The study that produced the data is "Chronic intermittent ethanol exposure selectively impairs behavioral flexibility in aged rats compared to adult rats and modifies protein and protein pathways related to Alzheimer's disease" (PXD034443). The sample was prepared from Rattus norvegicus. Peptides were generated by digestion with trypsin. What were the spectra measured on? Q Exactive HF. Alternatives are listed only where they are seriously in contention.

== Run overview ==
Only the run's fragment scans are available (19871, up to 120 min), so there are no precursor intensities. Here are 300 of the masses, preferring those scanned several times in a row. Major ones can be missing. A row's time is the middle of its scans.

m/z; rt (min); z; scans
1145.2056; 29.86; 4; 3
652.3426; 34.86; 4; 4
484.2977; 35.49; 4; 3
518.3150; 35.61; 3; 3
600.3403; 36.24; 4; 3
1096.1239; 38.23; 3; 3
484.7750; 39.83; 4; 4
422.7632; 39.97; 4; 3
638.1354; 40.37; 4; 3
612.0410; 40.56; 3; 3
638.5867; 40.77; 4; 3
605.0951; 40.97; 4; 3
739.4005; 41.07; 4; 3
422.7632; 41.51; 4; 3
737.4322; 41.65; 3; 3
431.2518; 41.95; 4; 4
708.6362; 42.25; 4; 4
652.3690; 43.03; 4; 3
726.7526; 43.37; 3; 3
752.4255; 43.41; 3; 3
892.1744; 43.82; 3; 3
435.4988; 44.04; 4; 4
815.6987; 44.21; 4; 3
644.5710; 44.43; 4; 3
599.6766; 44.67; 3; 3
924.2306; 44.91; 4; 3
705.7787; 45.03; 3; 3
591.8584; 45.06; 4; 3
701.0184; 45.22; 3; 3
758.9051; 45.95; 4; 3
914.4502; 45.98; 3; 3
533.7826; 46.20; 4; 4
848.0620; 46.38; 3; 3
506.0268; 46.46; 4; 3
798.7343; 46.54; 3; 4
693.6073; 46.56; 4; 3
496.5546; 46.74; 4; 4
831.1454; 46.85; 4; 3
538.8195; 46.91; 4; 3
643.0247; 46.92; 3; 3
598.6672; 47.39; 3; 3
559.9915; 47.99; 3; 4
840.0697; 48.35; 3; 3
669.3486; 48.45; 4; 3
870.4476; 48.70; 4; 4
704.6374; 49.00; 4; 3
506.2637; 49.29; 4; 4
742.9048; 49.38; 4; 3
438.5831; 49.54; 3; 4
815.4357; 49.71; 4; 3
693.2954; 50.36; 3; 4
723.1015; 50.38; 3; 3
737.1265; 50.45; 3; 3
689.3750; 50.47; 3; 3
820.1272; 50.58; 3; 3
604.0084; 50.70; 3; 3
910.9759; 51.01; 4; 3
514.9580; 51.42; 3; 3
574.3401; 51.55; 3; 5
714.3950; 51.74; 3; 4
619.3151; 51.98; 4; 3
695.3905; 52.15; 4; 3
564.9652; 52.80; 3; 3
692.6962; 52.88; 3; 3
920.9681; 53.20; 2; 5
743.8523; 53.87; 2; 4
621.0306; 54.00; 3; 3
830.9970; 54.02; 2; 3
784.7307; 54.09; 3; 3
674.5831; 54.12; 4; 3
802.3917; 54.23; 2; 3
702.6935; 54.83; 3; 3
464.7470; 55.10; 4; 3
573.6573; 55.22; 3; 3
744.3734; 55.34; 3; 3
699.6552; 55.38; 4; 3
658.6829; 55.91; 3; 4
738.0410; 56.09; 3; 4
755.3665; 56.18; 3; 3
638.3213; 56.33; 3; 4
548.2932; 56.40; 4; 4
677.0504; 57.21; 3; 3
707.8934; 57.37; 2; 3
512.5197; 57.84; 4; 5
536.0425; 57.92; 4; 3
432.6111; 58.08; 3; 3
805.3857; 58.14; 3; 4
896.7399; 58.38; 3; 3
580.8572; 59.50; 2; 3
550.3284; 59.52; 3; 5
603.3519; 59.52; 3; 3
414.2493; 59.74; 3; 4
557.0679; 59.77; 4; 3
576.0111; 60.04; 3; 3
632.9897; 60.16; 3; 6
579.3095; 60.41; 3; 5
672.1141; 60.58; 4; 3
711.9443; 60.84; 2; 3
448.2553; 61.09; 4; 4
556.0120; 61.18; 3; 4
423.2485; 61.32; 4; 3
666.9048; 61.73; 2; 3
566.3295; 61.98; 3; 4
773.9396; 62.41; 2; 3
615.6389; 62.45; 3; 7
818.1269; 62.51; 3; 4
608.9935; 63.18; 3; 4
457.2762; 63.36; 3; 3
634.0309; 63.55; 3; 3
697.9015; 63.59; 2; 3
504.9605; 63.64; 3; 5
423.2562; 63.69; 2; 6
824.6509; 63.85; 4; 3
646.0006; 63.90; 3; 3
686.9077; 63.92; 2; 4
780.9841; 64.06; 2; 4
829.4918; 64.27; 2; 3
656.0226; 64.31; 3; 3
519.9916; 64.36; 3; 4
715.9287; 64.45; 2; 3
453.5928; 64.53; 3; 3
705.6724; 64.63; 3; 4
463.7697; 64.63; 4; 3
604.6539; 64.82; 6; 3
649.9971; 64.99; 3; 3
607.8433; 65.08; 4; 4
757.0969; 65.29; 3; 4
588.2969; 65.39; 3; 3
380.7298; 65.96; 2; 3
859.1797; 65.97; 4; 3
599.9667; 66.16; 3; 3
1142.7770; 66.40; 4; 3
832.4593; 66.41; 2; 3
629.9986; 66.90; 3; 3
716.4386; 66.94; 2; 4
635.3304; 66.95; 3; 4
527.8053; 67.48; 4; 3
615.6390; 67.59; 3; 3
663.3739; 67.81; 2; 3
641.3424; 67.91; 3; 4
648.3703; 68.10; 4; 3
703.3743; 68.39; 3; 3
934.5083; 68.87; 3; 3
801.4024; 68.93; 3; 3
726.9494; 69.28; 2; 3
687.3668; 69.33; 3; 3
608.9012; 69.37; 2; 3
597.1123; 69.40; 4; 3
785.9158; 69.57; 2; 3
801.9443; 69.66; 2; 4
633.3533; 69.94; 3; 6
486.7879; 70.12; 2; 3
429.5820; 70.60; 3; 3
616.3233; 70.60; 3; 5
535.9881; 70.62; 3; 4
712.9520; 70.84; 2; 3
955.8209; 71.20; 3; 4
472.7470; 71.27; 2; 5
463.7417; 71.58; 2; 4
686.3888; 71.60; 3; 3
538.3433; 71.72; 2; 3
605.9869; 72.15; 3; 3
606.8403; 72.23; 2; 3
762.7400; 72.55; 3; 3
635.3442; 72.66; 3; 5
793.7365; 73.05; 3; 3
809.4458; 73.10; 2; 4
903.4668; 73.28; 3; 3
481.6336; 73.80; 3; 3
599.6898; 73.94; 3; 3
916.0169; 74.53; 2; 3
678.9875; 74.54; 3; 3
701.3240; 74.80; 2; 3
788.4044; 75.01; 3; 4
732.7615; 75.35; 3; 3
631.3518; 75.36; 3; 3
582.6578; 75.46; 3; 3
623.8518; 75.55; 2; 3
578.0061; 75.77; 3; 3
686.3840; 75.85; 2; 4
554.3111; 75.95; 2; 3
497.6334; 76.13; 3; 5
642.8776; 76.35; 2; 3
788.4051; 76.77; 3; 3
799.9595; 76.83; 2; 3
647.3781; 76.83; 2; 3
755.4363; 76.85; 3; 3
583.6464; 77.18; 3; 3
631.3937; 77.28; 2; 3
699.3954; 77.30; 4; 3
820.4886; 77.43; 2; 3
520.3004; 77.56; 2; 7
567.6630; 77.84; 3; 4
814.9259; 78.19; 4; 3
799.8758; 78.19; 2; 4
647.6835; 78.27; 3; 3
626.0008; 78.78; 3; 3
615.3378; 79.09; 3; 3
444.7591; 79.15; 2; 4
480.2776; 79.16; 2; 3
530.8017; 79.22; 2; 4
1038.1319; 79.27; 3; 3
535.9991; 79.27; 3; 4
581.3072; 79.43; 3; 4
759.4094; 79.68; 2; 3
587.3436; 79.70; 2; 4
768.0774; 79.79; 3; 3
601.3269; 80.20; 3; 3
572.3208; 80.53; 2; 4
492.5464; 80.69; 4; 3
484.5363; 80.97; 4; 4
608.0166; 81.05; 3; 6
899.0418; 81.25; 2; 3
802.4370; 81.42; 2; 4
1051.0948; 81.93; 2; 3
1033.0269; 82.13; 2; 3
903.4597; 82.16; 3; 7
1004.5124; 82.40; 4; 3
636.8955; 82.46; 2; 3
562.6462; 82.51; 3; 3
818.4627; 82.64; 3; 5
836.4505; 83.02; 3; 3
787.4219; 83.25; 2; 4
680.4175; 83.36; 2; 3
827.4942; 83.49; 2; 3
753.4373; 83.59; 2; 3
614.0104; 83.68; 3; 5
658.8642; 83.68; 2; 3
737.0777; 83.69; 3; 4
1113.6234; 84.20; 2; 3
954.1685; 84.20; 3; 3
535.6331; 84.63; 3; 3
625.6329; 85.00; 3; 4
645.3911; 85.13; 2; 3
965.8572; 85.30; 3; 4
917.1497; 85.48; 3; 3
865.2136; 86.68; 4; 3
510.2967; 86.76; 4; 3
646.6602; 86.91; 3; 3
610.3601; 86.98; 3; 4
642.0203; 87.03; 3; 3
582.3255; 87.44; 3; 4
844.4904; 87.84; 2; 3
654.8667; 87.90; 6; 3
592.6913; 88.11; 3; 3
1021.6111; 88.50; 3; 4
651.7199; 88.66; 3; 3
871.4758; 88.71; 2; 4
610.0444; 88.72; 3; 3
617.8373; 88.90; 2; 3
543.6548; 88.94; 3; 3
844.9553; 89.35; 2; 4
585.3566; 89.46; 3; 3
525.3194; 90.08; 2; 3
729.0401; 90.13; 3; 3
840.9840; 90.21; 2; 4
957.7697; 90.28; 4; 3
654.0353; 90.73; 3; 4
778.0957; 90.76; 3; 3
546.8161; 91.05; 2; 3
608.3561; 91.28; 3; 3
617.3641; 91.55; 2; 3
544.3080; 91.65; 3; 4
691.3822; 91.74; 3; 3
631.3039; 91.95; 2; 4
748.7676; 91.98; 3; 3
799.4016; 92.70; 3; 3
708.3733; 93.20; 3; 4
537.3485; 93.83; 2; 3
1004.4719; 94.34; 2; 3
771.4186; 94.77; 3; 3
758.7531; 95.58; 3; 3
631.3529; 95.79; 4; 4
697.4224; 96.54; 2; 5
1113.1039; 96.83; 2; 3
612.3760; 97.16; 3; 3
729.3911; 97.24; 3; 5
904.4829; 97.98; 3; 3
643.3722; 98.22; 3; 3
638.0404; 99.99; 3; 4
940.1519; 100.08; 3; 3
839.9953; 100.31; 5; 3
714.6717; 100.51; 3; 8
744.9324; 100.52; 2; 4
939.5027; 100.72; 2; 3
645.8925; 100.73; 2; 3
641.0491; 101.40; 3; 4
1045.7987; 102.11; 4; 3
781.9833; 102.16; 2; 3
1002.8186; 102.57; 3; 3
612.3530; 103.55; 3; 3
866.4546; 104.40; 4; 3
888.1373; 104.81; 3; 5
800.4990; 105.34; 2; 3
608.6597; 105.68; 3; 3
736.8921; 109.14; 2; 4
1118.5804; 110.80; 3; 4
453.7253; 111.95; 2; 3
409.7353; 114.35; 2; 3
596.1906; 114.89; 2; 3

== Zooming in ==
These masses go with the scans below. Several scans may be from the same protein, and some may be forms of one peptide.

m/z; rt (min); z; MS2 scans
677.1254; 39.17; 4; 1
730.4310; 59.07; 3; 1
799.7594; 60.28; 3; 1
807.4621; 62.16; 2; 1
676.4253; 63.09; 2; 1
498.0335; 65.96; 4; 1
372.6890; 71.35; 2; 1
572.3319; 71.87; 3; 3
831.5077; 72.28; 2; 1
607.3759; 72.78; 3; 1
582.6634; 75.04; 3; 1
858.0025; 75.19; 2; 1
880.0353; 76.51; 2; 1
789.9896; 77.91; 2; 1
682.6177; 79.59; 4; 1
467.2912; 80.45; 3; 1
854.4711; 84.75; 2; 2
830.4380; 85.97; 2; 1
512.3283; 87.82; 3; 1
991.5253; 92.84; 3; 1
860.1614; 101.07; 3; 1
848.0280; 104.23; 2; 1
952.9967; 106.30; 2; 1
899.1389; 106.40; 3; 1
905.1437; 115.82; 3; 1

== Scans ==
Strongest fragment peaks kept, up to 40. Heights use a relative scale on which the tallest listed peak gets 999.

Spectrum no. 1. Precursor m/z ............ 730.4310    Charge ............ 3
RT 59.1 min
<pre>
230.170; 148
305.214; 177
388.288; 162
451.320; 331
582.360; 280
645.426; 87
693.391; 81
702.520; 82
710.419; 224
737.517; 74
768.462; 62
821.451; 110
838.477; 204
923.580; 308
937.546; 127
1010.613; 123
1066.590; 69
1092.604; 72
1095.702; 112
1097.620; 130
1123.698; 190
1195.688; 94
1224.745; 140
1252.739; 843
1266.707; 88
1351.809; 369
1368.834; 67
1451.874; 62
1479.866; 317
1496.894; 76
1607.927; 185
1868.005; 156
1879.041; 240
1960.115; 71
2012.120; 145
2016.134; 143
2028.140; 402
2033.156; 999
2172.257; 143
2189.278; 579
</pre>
Leading candidate: [TMTpro]-K[TMTpro]ADSLEVQQMK[TMTpro], 0.99
Protein: Merlin (Nf2, Q63648)
Marked peaks: 451.320 is y1, 582.360 is y2, 710.419 is y3, 838.477 is y4, 937.546 is y5, 1066.590 is y6, 1266.707 is y8, 737.517 is b1, 923.580 is b3, 1010.613 is b4, 1123.698 is b5, 1252.739 is b6, 1351.809 is b7, 1479.866 is b8, 1607.927 is b9, 693.391 is y3-17, 821.451 is y4-17, 1095.702 is a5, 1224.745 is a6, 1451.874 is a8, 2189.278 is precursor, 305.214 is intact tag

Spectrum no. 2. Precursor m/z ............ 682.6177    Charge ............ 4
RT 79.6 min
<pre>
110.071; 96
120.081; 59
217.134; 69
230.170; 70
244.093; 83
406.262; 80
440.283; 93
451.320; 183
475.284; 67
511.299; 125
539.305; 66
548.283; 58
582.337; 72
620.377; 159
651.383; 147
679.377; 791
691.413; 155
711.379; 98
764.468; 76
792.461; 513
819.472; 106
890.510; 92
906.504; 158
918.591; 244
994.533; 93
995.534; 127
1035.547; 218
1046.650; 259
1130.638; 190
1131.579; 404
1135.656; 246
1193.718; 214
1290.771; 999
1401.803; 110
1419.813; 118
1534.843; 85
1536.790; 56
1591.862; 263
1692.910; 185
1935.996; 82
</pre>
Leading candidate: unassigned

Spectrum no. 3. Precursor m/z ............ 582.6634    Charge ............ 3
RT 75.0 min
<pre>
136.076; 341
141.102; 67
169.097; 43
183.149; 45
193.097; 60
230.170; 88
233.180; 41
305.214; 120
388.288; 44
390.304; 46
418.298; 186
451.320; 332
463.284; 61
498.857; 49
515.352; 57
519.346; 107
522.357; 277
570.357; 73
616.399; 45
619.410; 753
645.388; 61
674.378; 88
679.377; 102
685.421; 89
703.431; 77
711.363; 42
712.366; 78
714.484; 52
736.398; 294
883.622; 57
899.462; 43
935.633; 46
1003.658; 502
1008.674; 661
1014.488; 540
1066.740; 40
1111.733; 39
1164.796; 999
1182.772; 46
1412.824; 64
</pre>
Leading candidate: [TMTpro]-ITC[Carbamidomethyl]GYDLPAK[TMTpro], 0.99
Protein: Mono-ADP ribosylhydrolase 2 (Macrod2, A0A8I5ZYG2)
Marked peaks: 451.320 is y1, 522.357 is y2, 619.410 is y3, 418.298 is b1, 519.346 is b2, 679.377 is b3, 736.398 is b4, 899.462 is b5, 1014.488 is b6, 714.484 is y4-18, 390.304 is a1, 141.102 is int. PA-28, 169.097 is int. PA, 136.076 is Imm-Y, 305.214 is intact tag

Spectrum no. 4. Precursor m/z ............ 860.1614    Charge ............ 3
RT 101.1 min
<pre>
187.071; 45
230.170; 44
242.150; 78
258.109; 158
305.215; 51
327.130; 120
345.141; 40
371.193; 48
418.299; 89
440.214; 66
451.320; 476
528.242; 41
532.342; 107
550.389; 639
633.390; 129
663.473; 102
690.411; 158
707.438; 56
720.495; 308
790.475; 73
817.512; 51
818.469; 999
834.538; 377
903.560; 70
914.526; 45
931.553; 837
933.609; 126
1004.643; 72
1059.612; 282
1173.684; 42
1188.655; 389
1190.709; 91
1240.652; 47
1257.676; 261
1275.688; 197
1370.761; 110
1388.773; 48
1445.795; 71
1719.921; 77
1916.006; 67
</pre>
Leading candidate: [TMTpro]-LNTGQIQESIGEAVNGIVK[TMTpro], 0.99
Protein: DENN domain-containing protein 5A (Dennd5a, G3V7Q0)
Marked peaks: 451.320 is y1, 550.389 is y2, 663.473 is y3, 720.495 is y4, 834.538 is y5, 933.609 is y6, 1004.643 is y7, 1190.709 is y9, 418.299 is b1, 532.342 is b2, 633.390 is b3, 690.411 is b4, 818.469 is b5, 931.553 is b6, 1059.612 is b7, 1188.655 is b8, 1275.688 is b9, 1388.773 is b10, 1445.795 is b11, 1916.006 is b16, 817.512 is y5-17, 1173.684 is y9-17, 914.526 is b6-17, 1257.676 is b9-18, 1370.761 is b10-18, 790.475 is a5, 903.560 is a6, 187.071 is int. GE, 242.150 is int. QI, 258.109 is int. QE, 327.130 is int. QES-18, 345.141 is int. QES, 371.193 is int. IQE, 305.215 is intact tag

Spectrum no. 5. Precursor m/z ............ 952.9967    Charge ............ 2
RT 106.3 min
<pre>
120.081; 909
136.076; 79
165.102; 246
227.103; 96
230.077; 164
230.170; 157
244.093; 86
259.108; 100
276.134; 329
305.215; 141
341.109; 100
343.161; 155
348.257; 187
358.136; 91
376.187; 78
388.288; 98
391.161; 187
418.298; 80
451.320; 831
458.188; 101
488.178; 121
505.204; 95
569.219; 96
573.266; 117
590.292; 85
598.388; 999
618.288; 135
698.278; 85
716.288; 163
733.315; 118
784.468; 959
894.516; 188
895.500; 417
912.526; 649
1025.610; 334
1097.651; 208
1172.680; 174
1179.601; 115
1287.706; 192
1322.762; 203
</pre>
Leading candidate: FQDNLDFIQWFK[TMTpro], 0.99
Protein: Microtubule-associated protein RP/EB family member 2 (Mapre2, Q3B8Q0)
Marked peaks: 451.320 is y1, 598.388 is y2, 784.468 is y3, 912.526 is y4, 1025.610 is y5, 1172.680 is y6, 1287.706 is y7, 276.134 is b2, 391.161 is b3, 505.204 is b4, 618.288 is b5, 733.315 is b6, 894.516 is y4-18, 895.500 is y4-17, 259.108 is b2-17, 488.178 is b4-17, 716.288 is b6-17, 590.292 is a5, 230.077 is int. DN, 244.093 is int. QD, 343.161 is int. DNL, 358.136 is int. QDN, 376.187 is int. LDF, 458.188 is int. DNLD, 120.081 is Imm-F, 305.215 is intact tag

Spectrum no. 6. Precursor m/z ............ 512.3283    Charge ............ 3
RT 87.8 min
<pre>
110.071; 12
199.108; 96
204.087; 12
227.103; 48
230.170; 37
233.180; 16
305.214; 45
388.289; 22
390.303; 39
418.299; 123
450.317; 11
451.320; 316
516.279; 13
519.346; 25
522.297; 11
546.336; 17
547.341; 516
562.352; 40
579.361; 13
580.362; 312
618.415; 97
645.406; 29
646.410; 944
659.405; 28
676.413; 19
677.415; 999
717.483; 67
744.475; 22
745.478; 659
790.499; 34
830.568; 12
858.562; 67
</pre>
Leading candidate: [TMTpro]-IEVVLPEK[TMTpro], 0.99
Protein: Apoptosis-inducing factor 3 (Aifm3, D3ZF03)
Marked peaks: 451.320 is y1, 580.362 is y2, 677.415 is y3, 790.499 is y4, 418.299 is b1, 547.341 is b2, 646.410 is b3, 745.478 is b4, 858.562 is b5, 562.352 is y2-18, 659.405 is y3-18, 390.303 is a1, 519.346 is a2, 618.415 is a3, 717.483 is a4, 830.568 is a5, 199.108 is int. PE-28, 227.103 is int. PE, 305.214 is intact tag

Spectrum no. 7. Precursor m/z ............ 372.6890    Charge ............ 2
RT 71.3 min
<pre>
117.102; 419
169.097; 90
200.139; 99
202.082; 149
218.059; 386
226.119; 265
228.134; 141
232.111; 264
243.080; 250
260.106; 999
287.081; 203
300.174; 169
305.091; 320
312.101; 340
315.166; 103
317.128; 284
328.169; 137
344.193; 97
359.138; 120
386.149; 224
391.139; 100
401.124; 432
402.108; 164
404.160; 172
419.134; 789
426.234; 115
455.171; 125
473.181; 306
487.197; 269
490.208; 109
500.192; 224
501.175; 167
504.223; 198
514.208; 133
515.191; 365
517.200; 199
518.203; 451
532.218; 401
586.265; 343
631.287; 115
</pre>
Leading candidate: unknown

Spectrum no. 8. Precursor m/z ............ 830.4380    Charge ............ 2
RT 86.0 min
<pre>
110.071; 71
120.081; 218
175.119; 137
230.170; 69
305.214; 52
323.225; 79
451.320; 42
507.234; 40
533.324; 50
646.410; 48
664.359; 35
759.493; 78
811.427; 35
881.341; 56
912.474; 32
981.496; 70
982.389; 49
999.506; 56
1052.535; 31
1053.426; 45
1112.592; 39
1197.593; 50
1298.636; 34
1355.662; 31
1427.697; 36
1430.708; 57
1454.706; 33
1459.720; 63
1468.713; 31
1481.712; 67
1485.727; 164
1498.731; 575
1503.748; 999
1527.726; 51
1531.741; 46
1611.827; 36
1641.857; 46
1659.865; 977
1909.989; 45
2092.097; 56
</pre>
Leading candidate: [TMTpro]-GTGSGFTSLLMER, 0.90
Protein: Tubulin alpha-1A chain (Tuba1a, P68370) (or a close relative)
Marked peaks: 175.119 is y1, 1197.593 is y11, 1298.636 is y12, 664.359 is b5, 811.427 is b6, 912.474 is b7, 999.506 is b8, 1112.592 is b9, 981.496 is b8-18, 1659.865 is precursor, 120.081 is Imm-F, 305.214 is intact tag

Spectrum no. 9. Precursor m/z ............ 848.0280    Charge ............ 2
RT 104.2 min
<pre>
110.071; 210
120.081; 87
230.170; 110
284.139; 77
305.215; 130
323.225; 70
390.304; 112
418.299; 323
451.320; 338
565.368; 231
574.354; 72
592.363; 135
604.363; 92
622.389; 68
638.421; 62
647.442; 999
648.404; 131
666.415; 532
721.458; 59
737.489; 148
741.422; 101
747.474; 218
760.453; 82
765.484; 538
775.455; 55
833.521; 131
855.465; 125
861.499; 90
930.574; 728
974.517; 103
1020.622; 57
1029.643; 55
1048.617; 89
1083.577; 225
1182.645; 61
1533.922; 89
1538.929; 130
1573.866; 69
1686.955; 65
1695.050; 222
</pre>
Leading candidate: [TMTpro]-LFTVPWPVK[TMTpro], 0.99
Protein: Alpha-ketoglutarate-dependent dioxygenase FTO (Fto, Q2A121)
Marked peaks: 451.320 is y1, 647.442 is y3, 833.521 is y4, 930.574 is y5, 1029.643 is y6, 418.299 is b1, 565.368 is b2, 666.415 is b3, 765.484 is b4, 1048.617 is b6, 648.404 is b3-18, 747.474 is b4-18, 390.304 is a1, 638.421 is a3, 737.489 is a4, 1020.622 is a6, 1695.050 is precursor, 284.139 is int. PW, 120.081 is Imm-F, 305.215 is intact tag

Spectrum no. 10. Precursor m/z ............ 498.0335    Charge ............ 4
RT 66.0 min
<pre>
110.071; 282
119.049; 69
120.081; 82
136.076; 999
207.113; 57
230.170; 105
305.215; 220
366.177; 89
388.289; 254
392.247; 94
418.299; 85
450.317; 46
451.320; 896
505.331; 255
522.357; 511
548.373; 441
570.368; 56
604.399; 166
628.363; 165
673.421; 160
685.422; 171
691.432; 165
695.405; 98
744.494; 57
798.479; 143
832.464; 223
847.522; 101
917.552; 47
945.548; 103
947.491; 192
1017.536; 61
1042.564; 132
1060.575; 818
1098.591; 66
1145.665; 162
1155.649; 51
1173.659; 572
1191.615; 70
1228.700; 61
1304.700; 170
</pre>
Leading candidate: LDHK[TMTpro]FDLMYAK[TMTpro], 0.99
Protein: Tubulin alpha-1A chain (Tuba1a, P68370) (or a close relative)
Marked peaks: 451.320 is y1, 522.357 is y2, 685.422 is y3, 366.177 is b3, 798.479 is b4, 945.548 is b5, 1060.575 is b6, 1173.659 is b7, 1304.700 is b8, 505.331 is y2-17, 1042.564 is b6-18, 1155.649 is b7-18, 917.552 is a5, 1145.665 is a7, 570.368 is int. HK[TMTpro], 695.405 is int. K[TMTpro]FD, 832.464 is int. DHK[TMTpro]F, 110.071 is Imm-H, 120.081 is Imm-F, 136.076 is Imm-Y, 305.215 is intact tag

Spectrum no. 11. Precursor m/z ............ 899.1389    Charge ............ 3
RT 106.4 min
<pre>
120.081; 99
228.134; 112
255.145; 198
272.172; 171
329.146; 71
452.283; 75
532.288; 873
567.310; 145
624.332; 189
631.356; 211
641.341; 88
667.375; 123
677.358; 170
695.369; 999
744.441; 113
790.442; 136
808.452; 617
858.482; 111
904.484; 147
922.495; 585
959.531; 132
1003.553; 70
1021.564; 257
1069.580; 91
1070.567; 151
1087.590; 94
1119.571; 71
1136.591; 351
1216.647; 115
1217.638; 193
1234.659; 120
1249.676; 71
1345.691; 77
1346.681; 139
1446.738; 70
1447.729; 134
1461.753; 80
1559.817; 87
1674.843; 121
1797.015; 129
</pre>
Leading candidate: [TMTpro]-FDGALNVDLT[Dehydrated]EFQTNLVPYPR, 0.50 or [TMTpro]-FDGALNVDLTE[Dehydrated]FQTNLVPYPR, 0.40
Too few site-determining ions to place the modification firmly.
Protein: Tubulin alpha-1A chain (Tuba1a, P68370) (or a close relative)
Marked peaks (top candidate): 272.172 is y2, 532.288 is y4, 631.356 is y5, 744.441 is y6, 858.482 is y7, 959.531 is y8, 1087.590 is y9, 1234.659 is y10, 1446.738 is y12, 1559.817 is y13, 1674.843 is y14, 452.283 is b1, 567.310 is b2, 624.332 is b3, 695.369 is b4, 808.452 is b5, 922.495 is b6, 1021.564 is b7, 1136.591 is b8, 1249.676 is b9, 1461.753 is b11, 255.145 is y2-17, 1069.580 is y9-18, 1070.567 is y9-17, 1216.647 is y10-18, 1217.638 is y10-17, 1345.691 is y11-18, 1346.681 is y11-17, 677.358 is b4-18, 790.442 is b5-18, 904.484 is b6-18, 1003.553 is b7-18, 1119.571 is b8-17, 667.375 is a4, 228.134 is int. LN, 329.146 is int. NVD, 120.081 is Imm-F

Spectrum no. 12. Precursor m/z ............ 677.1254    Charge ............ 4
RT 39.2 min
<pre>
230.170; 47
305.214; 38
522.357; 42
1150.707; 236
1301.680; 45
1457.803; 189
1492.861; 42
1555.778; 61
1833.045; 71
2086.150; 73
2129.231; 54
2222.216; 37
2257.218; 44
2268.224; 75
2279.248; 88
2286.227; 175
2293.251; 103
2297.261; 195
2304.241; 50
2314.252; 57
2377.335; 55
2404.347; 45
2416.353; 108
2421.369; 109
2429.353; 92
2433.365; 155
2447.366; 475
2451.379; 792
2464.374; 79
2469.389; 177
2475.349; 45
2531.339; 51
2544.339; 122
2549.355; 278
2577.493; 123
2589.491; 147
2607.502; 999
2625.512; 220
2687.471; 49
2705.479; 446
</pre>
Leading candidate: [TMTpro]-SSPAAK[TMTpro]PGSTPSRPSS[Phospho]AK[TMTpro], 0.40 or [TMTpro]-SSPAAK[TMTpro]PGSTPSRPS[Phospho]SAK[TMTpro], 0.30 or [TMTpro]-SSPAAK[TMTpro]PGSTPS[Phospho]RPSSAK[TMTpro], 0.05
Too few site-determining ions to place the modification firmly.
Protein: Microtubule-associated protein RP/EB family member 2 (Mapre2, Q3B8Q0), if the peptide is right
Marked peaks (top candidate): 522.357 is y2, 1555.778 is y12, 2314.252 is y17, 1150.707 is b6, 1492.861 is b10, 1833.045 is b13, 1457.803 is y12-98, 2129.231 is y16-98, 2086.150 is b16-98, 2705.479 is precursor, 305.214 is intact tag

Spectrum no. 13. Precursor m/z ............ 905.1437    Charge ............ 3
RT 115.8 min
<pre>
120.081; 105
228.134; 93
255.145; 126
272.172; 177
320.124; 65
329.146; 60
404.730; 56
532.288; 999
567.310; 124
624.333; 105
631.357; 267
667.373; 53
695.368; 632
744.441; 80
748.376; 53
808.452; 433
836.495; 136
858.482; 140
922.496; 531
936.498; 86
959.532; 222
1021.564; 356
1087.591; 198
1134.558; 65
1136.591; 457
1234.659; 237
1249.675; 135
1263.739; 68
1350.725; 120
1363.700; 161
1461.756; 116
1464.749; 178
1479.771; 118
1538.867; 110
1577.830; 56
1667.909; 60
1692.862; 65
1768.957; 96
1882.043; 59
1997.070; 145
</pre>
Leading candidate: [TMTpro]-FDGALNVDLTEFQTNLVPYPR, 0.99
Protein: Tubulin alpha-1A chain (Tuba1a, P68370) (or a close relative)
Marked peaks: 272.172 is y2, 532.288 is y4, 631.357 is y5, 744.441 is y6, 858.482 is y7, 959.532 is y8, 1087.591 is y9, 1234.659 is y10, 1363.700 is y11, 1464.749 is y12, 1577.830 is y13, 1692.862 is y14, 567.310 is b2, 624.333 is b3, 695.368 is b4, 808.452 is b5, 922.496 is b6, 1021.564 is b7, 1136.591 is b8, 1249.675 is b9, 1350.725 is b10, 1479.771 is b11, 255.145 is y2-17, 1461.756 is b11-18, 667.373 is a4, 228.134 is int. LN, 329.146 is int. NVD, 120.081 is Imm-F

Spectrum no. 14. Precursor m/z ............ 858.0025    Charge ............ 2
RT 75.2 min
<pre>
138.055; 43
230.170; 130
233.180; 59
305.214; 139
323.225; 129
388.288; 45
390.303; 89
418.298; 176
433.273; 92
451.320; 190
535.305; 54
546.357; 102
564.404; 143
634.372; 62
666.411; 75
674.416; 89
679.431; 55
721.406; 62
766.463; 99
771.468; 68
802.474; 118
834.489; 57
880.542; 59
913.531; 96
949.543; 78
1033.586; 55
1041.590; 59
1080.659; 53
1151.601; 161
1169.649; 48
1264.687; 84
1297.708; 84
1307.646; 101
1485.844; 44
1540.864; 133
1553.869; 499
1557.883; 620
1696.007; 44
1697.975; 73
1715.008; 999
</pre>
Leading candidate: [TMTpro]-IQQQFSDLK[TMTpro], 0.99
Protein: Pre-mRNA-processing factor 6 (Prpf6, A1A5S1)
Marked peaks: 451.320 is y1, 564.404 is y2, 679.431 is y3, 766.463 is y4, 913.531 is y5, 1041.590 is y6, 1169.649 is y7, 1297.708 is y8, 418.298 is b1, 546.357 is b2, 674.416 is b3, 802.474 is b4, 949.543 is b5, 1151.601 is b7, 1264.687 is b8, 390.303 is a1, 1715.008 is precursor, 305.214 is intact tag

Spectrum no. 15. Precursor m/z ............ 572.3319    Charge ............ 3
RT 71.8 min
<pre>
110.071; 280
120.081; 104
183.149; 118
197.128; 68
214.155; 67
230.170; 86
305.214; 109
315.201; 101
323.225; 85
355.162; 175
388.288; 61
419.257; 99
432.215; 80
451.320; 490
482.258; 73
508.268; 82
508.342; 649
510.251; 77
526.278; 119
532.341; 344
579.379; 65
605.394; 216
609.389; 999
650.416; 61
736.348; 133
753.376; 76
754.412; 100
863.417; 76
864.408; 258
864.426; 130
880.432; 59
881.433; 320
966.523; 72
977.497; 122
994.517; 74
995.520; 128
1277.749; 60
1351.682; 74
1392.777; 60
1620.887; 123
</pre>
Leading candidate: QLFHPEQLITGK[TMTpro], 0.90
Protein: Tubulin alpha-1A chain (Tuba1a, P68370) (or a close relative)
Marked peaks: 451.320 is y1, 508.342 is y2, 609.389 is y3, 526.278 is b4, 880.432 is b7, 508.268 is b4-18, 214.155 is a2, 355.162 is int. PEQ, 110.071 is Imm-H, 120.081 is Imm-F, 305.214 is intact tag

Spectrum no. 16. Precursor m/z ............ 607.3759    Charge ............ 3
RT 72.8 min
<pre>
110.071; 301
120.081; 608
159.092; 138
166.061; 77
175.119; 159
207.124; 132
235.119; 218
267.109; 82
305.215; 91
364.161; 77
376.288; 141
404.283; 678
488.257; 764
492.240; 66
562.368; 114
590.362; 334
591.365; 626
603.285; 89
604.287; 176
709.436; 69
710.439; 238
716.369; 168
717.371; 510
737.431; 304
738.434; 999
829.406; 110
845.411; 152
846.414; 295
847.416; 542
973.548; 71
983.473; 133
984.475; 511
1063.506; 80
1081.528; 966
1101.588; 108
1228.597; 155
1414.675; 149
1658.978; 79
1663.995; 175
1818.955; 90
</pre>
Leading candidate: [TMTpro]-IEVVLPEK[TMTpro]ER, 0.60
Protein: Apoptosis-inducing factor 3 (Aifm3, D3ZF03), if the peptide is right
Marked peaks: 175.119 is y1, 305.215 is intact tag

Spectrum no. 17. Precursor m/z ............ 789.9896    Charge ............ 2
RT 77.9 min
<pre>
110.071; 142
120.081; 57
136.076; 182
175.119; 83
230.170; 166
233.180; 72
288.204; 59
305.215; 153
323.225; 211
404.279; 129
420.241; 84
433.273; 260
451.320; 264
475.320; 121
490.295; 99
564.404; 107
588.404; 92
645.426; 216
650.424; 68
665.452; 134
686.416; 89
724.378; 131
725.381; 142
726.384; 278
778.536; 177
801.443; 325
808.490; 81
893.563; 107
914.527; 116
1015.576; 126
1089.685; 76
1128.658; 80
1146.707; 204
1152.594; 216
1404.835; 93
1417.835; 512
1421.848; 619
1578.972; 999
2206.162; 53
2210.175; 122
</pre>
Leading candidate: [TMTpro]-QGPVDLTLK[TMTpro], 0.99
Protein: Oligophrenin-1 (Ophn1, P0CAX5)
Marked peaks: 451.320 is y1, 564.404 is y2, 665.452 is y3, 778.536 is y4, 893.563 is y5, 1089.685 is y7, 1146.707 is y8, 433.273 is b1, 490.295 is b2, 686.416 is b4, 801.443 is b5, 914.527 is b6, 1015.576 is b7, 1128.658 is b8, 1578.972 is precursor, 305.215 is intact tag

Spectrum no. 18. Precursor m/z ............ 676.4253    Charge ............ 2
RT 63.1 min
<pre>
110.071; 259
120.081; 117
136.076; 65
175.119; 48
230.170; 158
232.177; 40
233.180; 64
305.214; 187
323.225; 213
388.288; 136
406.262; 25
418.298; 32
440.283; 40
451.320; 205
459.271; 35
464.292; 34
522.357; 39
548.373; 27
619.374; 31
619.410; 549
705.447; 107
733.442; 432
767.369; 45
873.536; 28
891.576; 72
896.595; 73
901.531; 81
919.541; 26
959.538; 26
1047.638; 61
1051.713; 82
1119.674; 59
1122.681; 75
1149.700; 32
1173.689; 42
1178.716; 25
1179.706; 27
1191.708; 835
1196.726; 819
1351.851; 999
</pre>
Leading candidate: [TMTpro]-LIDSPAK[TMTpro], 0.85
Protein: APC membrane recruitment protein 3 (Amer3, D3ZHS8)
Marked peaks: 451.320 is y1, 522.357 is y2, 619.410 is y3, 418.298 is b1, 733.442 is b4, 901.531 is b6, 459.271 is y6-17(2+), 705.447 is a4, 873.536 is a6, 1351.851 is precursor, 305.214 is intact tag

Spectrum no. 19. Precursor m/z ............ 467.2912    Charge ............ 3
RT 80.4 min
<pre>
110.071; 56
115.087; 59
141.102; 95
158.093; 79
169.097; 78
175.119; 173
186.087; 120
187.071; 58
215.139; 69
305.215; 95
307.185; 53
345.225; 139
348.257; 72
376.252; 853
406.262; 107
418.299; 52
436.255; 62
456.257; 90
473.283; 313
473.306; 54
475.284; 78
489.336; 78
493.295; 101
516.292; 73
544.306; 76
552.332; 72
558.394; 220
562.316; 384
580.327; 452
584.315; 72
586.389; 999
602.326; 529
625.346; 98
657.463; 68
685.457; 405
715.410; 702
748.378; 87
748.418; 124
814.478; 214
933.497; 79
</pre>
Leading candidate: [TMTpro]-APLVLEQGLR, 0.99
Protein: Hydroxymethylglutaryl-CoA synthase, mitochondrial (Hmgcs2, P22791)
Marked peaks: 175.119 is y1, 345.225 is y3, 473.283 is y4, 602.326 is y5, 715.410 is y6, 814.478 is y7, 376.252 is b1, 473.306 is b2, 586.389 is b3, 685.457 is b4, 158.093 is y1-17, 456.257 is y4-17, 584.315 is y5-18, 348.257 is a1, 558.394 is a3, 657.463 is a4, 186.087 is int. QG, 305.215 is intact tag

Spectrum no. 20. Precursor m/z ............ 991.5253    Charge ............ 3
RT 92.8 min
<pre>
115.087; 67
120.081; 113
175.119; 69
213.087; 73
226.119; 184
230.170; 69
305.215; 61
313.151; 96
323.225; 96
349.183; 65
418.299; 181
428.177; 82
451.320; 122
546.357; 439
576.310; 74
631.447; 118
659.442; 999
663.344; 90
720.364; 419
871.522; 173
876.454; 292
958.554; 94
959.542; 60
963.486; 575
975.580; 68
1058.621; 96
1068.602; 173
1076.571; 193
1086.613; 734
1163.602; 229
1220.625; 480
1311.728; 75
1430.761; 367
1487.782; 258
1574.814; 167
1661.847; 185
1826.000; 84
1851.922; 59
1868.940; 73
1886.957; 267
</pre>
Leading candidate: [TMTpro]-IQIPDSQPQSSGPLGSISGVGSGGLSSR, 0.99
Protein: WD repeat-containing protein 81 (Wdr81, D4A929)
Marked peaks: 175.119 is y1, 349.183 is y3, 576.310 is y6, 663.344 is y7, 720.364 is y8, 876.454 is y10, 963.486 is y11, 1076.571 is y12, 1163.602 is y13, 1220.625 is y14, 1430.761 is y16, 1487.782 is y17, 1574.814 is y18, 1661.847 is y19, 1886.957 is y21, 418.299 is b1, 546.357 is b2, 659.442 is b3, 871.522 is b5, 958.554 is b6, 1086.613 is b7, 1311.728 is b9, 1868.940 is y21-18, 1068.602 is b7-18, 631.447 is a3, 1058.621 is a7, 213.087 is int. PD, 226.119 is int. QP, 313.151 is int. SQP, 428.177 is int. PDSQ, 305.215 is intact tag

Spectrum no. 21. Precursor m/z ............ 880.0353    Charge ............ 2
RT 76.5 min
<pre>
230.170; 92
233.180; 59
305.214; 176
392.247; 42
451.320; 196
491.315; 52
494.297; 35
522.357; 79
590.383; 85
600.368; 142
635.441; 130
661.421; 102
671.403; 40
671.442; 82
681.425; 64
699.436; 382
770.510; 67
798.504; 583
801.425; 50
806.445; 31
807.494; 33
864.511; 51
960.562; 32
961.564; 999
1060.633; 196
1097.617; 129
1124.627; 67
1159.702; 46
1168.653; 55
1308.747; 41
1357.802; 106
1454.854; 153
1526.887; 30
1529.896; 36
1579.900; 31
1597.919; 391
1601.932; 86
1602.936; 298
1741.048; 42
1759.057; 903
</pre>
Leading candidate: [TMTpro]-PPTVVPGGDLAK[TMTpro], 0.99
Protein: Tubulin alpha-1A chain (Tuba1a, P68370) (or a close relative)
Marked peaks: 451.320 is y1, 522.357 is y2, 635.441 is y3, 807.494 is y5, 864.511 is y6, 961.564 is y7, 1060.633 is y8, 1159.702 is y9, 1357.802 is y11, 600.368 is b3, 699.436 is b4, 798.504 is b5, 1124.627 is b9, 1308.747 is b11, 681.425 is b4-18, 671.442 is a4, 770.510 is a5, 1759.057 is precursor, 494.297 is int. PTVVP, 305.214 is intact tag

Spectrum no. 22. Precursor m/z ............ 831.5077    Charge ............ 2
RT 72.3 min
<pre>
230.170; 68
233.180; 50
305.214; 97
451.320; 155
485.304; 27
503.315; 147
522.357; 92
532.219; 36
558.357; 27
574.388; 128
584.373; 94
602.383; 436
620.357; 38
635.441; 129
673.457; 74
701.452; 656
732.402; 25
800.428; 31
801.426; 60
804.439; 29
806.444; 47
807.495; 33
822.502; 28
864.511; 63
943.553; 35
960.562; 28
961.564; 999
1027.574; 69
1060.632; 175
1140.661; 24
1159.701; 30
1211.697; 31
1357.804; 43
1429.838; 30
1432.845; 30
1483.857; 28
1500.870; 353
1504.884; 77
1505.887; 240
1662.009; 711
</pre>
Relative to scan 21, the neutral mass is about 97.06 Da lighter. The peaks in common include scan 21's y1, y2, y3, y5, y6, y7, y8 and y9. Moved by the same mass: scan 21's b3 to 503.315 (b2 here), b4 to 602.383 (b3 here), b5 to 701.452 (b4 here), b9 to 1027.574 (b8 here), b11 to 1211.697 (b10 here).
Leading candidate: [TMTpro]-PTVVPGGDLAK[TMTpro], 0.99
Protein: Tubulin alpha-1A chain (Tuba1a, P68370) (or a close relative)
Marked peaks: 451.320 is y1, 522.357 is y2, 635.441 is y3, 807.495 is y5, 864.511 is y6, 961.564 is y7, 1060.632 is y8, 1159.701 is y9, 503.315 is b2, 602.383 is b3, 701.452 is b4, 1027.574 is b8, 1140.661 is b9, 1211.697 is b10, 943.553 is y7-18, 485.304 is b2-18, 584.373 is b3-18, 574.388 is a3, 673.457 is a4, 822.502 is precursor-18(2+), 1662.009 is precursor, 305.214 is intact tag

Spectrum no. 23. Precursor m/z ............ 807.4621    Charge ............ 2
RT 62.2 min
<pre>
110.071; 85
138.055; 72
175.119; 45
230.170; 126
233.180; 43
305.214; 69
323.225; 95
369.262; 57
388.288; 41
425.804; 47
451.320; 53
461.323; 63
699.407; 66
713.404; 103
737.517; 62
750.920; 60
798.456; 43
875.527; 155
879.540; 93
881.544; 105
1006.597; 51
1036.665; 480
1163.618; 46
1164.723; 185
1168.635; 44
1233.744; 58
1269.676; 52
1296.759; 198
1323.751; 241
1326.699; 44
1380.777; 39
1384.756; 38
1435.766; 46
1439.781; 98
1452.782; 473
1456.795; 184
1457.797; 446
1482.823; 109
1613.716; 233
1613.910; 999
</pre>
Leading candidate: [TMTpro]-K[TMTpro]LADQC[Carbamidomethyl]TGL, 0.99
Protein: Tubulin alpha-1A chain (Tuba1a, P68370) (or a close relative)
Marked peaks: 737.517 is b1, 1036.665 is b4, 1164.723 is b5, 713.404 is b7(2+), 1482.823 is b8, 798.456 is precursor-18(2+), 1613.910 is precursor, 305.214 is intact tag

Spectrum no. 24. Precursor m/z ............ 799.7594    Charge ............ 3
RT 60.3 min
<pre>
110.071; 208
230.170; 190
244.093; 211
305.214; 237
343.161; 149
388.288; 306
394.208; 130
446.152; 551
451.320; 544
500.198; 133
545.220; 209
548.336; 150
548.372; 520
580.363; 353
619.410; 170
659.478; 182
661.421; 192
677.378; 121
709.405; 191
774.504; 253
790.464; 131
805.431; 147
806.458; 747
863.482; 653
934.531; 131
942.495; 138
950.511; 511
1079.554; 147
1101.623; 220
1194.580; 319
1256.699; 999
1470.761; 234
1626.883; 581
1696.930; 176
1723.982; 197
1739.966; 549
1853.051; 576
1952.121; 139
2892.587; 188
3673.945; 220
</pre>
Leading candidate: DSNEVLLK[TMTpro]DESGPEEK[TMTpro], 0.99
Protein: Mono-ADP ribosylhydrolase 2 (Macrod2, A0A8I5ZYG2)
Marked peaks: 451.320 is y1, 580.363 is y2, 709.405 is y3, 806.458 is y4, 863.482 is y5, 950.511 is y6, 1079.554 is y7, 1194.580 is y8, 1626.883 is y9, 1739.966 is y10, 1853.051 is y11, 1952.121 is y12, 446.152 is b4, 545.220 is b5, 805.431 is y9-17(2+), 244.093 is int. NE, 343.161 is int. NEV, 548.336 is int. K[TMTpro]D, 659.478 is int. LLK[TMTpro], 661.421 is int. LK[TMTpro]D, 677.378 is int. K[TMTpro]DE, 774.504 is int. LLK[TMTpro]D, 790.464 is int. LK[TMTpro]DE, 305.214 is intact tag

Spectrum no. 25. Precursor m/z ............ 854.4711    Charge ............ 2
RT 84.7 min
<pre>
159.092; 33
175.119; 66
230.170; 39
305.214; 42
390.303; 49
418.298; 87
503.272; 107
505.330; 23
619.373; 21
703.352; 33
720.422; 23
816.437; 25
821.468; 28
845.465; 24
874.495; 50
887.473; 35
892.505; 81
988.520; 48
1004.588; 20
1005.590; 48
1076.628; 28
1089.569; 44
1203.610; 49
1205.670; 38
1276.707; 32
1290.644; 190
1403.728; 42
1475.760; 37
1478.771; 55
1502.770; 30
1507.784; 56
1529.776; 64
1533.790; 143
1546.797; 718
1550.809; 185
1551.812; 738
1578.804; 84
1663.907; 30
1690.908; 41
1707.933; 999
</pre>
Leading candidate: [TMTpro]-LSNTTAIAEAWAR, 0.99
Protein: Tubulin alpha-1A chain (Tuba1a, P68370) (or a close relative)
Marked peaks: 175.119 is y1, 503.272 is y4, 703.352 is y6, 816.437 is y7, 887.473 is y8, 988.520 is y9, 1089.569 is y10, 1203.610 is y11, 1290.644 is y12, 418.298 is b1, 505.330 is b2, 619.373 is b3, 720.422 is b4, 821.468 is b5, 892.505 is b6, 1005.590 is b7, 1076.628 is b8, 1205.670 is b9, 1276.707 is b10, 874.495 is b6-18, 390.303 is a1, 845.465 is precursor-18(2+), 1707.933 is precursor, 159.092 is Imm-W, 305.214 is intact tag

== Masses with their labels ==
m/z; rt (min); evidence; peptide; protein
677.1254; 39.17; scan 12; [TMTpro]-SSPAAK[TMTpro]PGSTPSRPSS[Phospho]AK[TMTpro] (only a guess); Mapre2, if the peptide is right
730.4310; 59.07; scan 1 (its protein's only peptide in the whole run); [TMTpro]-K[TMTpro]ADSLEVQQMK[TMTpro]; Nf2 (rests on one peptide)
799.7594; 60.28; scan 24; DSNEVLLK[TMTpro]DESGPEEK[TMTpro]; Macrod2
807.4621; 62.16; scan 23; [TMTpro]-K[TMTpro]LADQC[Carbamidomethyl]TGL; Tuba1a (or a close relative)
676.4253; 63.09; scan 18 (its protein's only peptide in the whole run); [TMTpro]-LIDSPAK[TMTpro]; Amer3 (rests on one peptide)
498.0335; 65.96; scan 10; LDHK[TMTpro]FDLMYAK[TMTpro]; Tuba1a (or a close relative)
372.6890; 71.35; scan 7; unlabelled; -
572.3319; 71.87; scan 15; QLFHPEQLITGK[TMTpro]; Tuba1a (or a close relative)
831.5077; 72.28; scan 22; [TMTpro]-PTVVPGGDLAK[TMTpro]; Tuba1a (or a close relative)
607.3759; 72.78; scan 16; [TMTpro]-IEVVLPEK[TMTpro]ER (uncertain); Aifm3, if the peptide is right
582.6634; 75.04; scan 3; [TMTpro]-ITC[Carbamidomethyl]GYDLPAK[TMTpro]; Macrod2
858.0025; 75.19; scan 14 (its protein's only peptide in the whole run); [TMTpro]-IQQQFSDLK[TMTpro]; Prpf6 (rests on one peptide)
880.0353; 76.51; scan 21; [TMTpro]-PPTVVPGGDLAK[TMTpro]; Tuba1a (or a close relative)
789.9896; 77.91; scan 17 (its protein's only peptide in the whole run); [TMTpro]-QGPVDLTLK[TMTpro]; Ophn1 (rests on one peptide)
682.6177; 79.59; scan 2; unlabelled; -
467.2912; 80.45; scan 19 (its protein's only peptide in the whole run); [TMTpro]-APLVLEQGLR; Hmgcs2 (rests on one peptide)
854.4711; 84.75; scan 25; [TMTpro]-LSNTTAIAEAWAR; Tuba1a (or a close relative)
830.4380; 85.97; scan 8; [TMTpro]-GTGSGFTSLLMER; Tuba1a (or a close relative)
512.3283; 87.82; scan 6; [TMTpro]-IEVVLPEK[TMTpro]; Aifm3
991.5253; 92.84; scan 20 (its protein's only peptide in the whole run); [TMTpro]-IQIPDSQPQSSGPLGSISGVGSGGLSSR; Wdr81 (rests on one peptide)
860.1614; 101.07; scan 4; [TMTpro]-LNTGQIQESIGEAVNGIVK[TMTpro]; Dennd5a
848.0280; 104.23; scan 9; [TMTpro]-LFTVPWPVK[TMTpro]; Fto
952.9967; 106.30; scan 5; FQDNLDFIQWFK[TMTpro]; Mapre2
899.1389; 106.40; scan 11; [TMTpro]-FDGALNVDLT[Dehydrated]EFQTNLVPYPR (site uncertain); Tuba1a (or a close relative)
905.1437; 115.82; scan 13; [TMTpro]-FDGALNVDLTEFQTNLVPYPR; Tuba1a (or a close relative)

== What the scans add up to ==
- Scans 3 and 24: 2 peptides of Mono-ADP ribosylhydrolase 2 (Macrod2, A0A8I5ZYG2). These scans cover residues 130-139 and 283-298 of its 481 residues.
- Scans 8, 10, 11, 13, 15, 21, 22, 23 and 25: 8 peptides of Tubulin alpha-1A chain (Tuba1a, P68370). These scans cover residues 85-96, 124-132, 144-156, 244-264, 359-370 and 378-401 of its 451 residues. Each could also come from a close relative.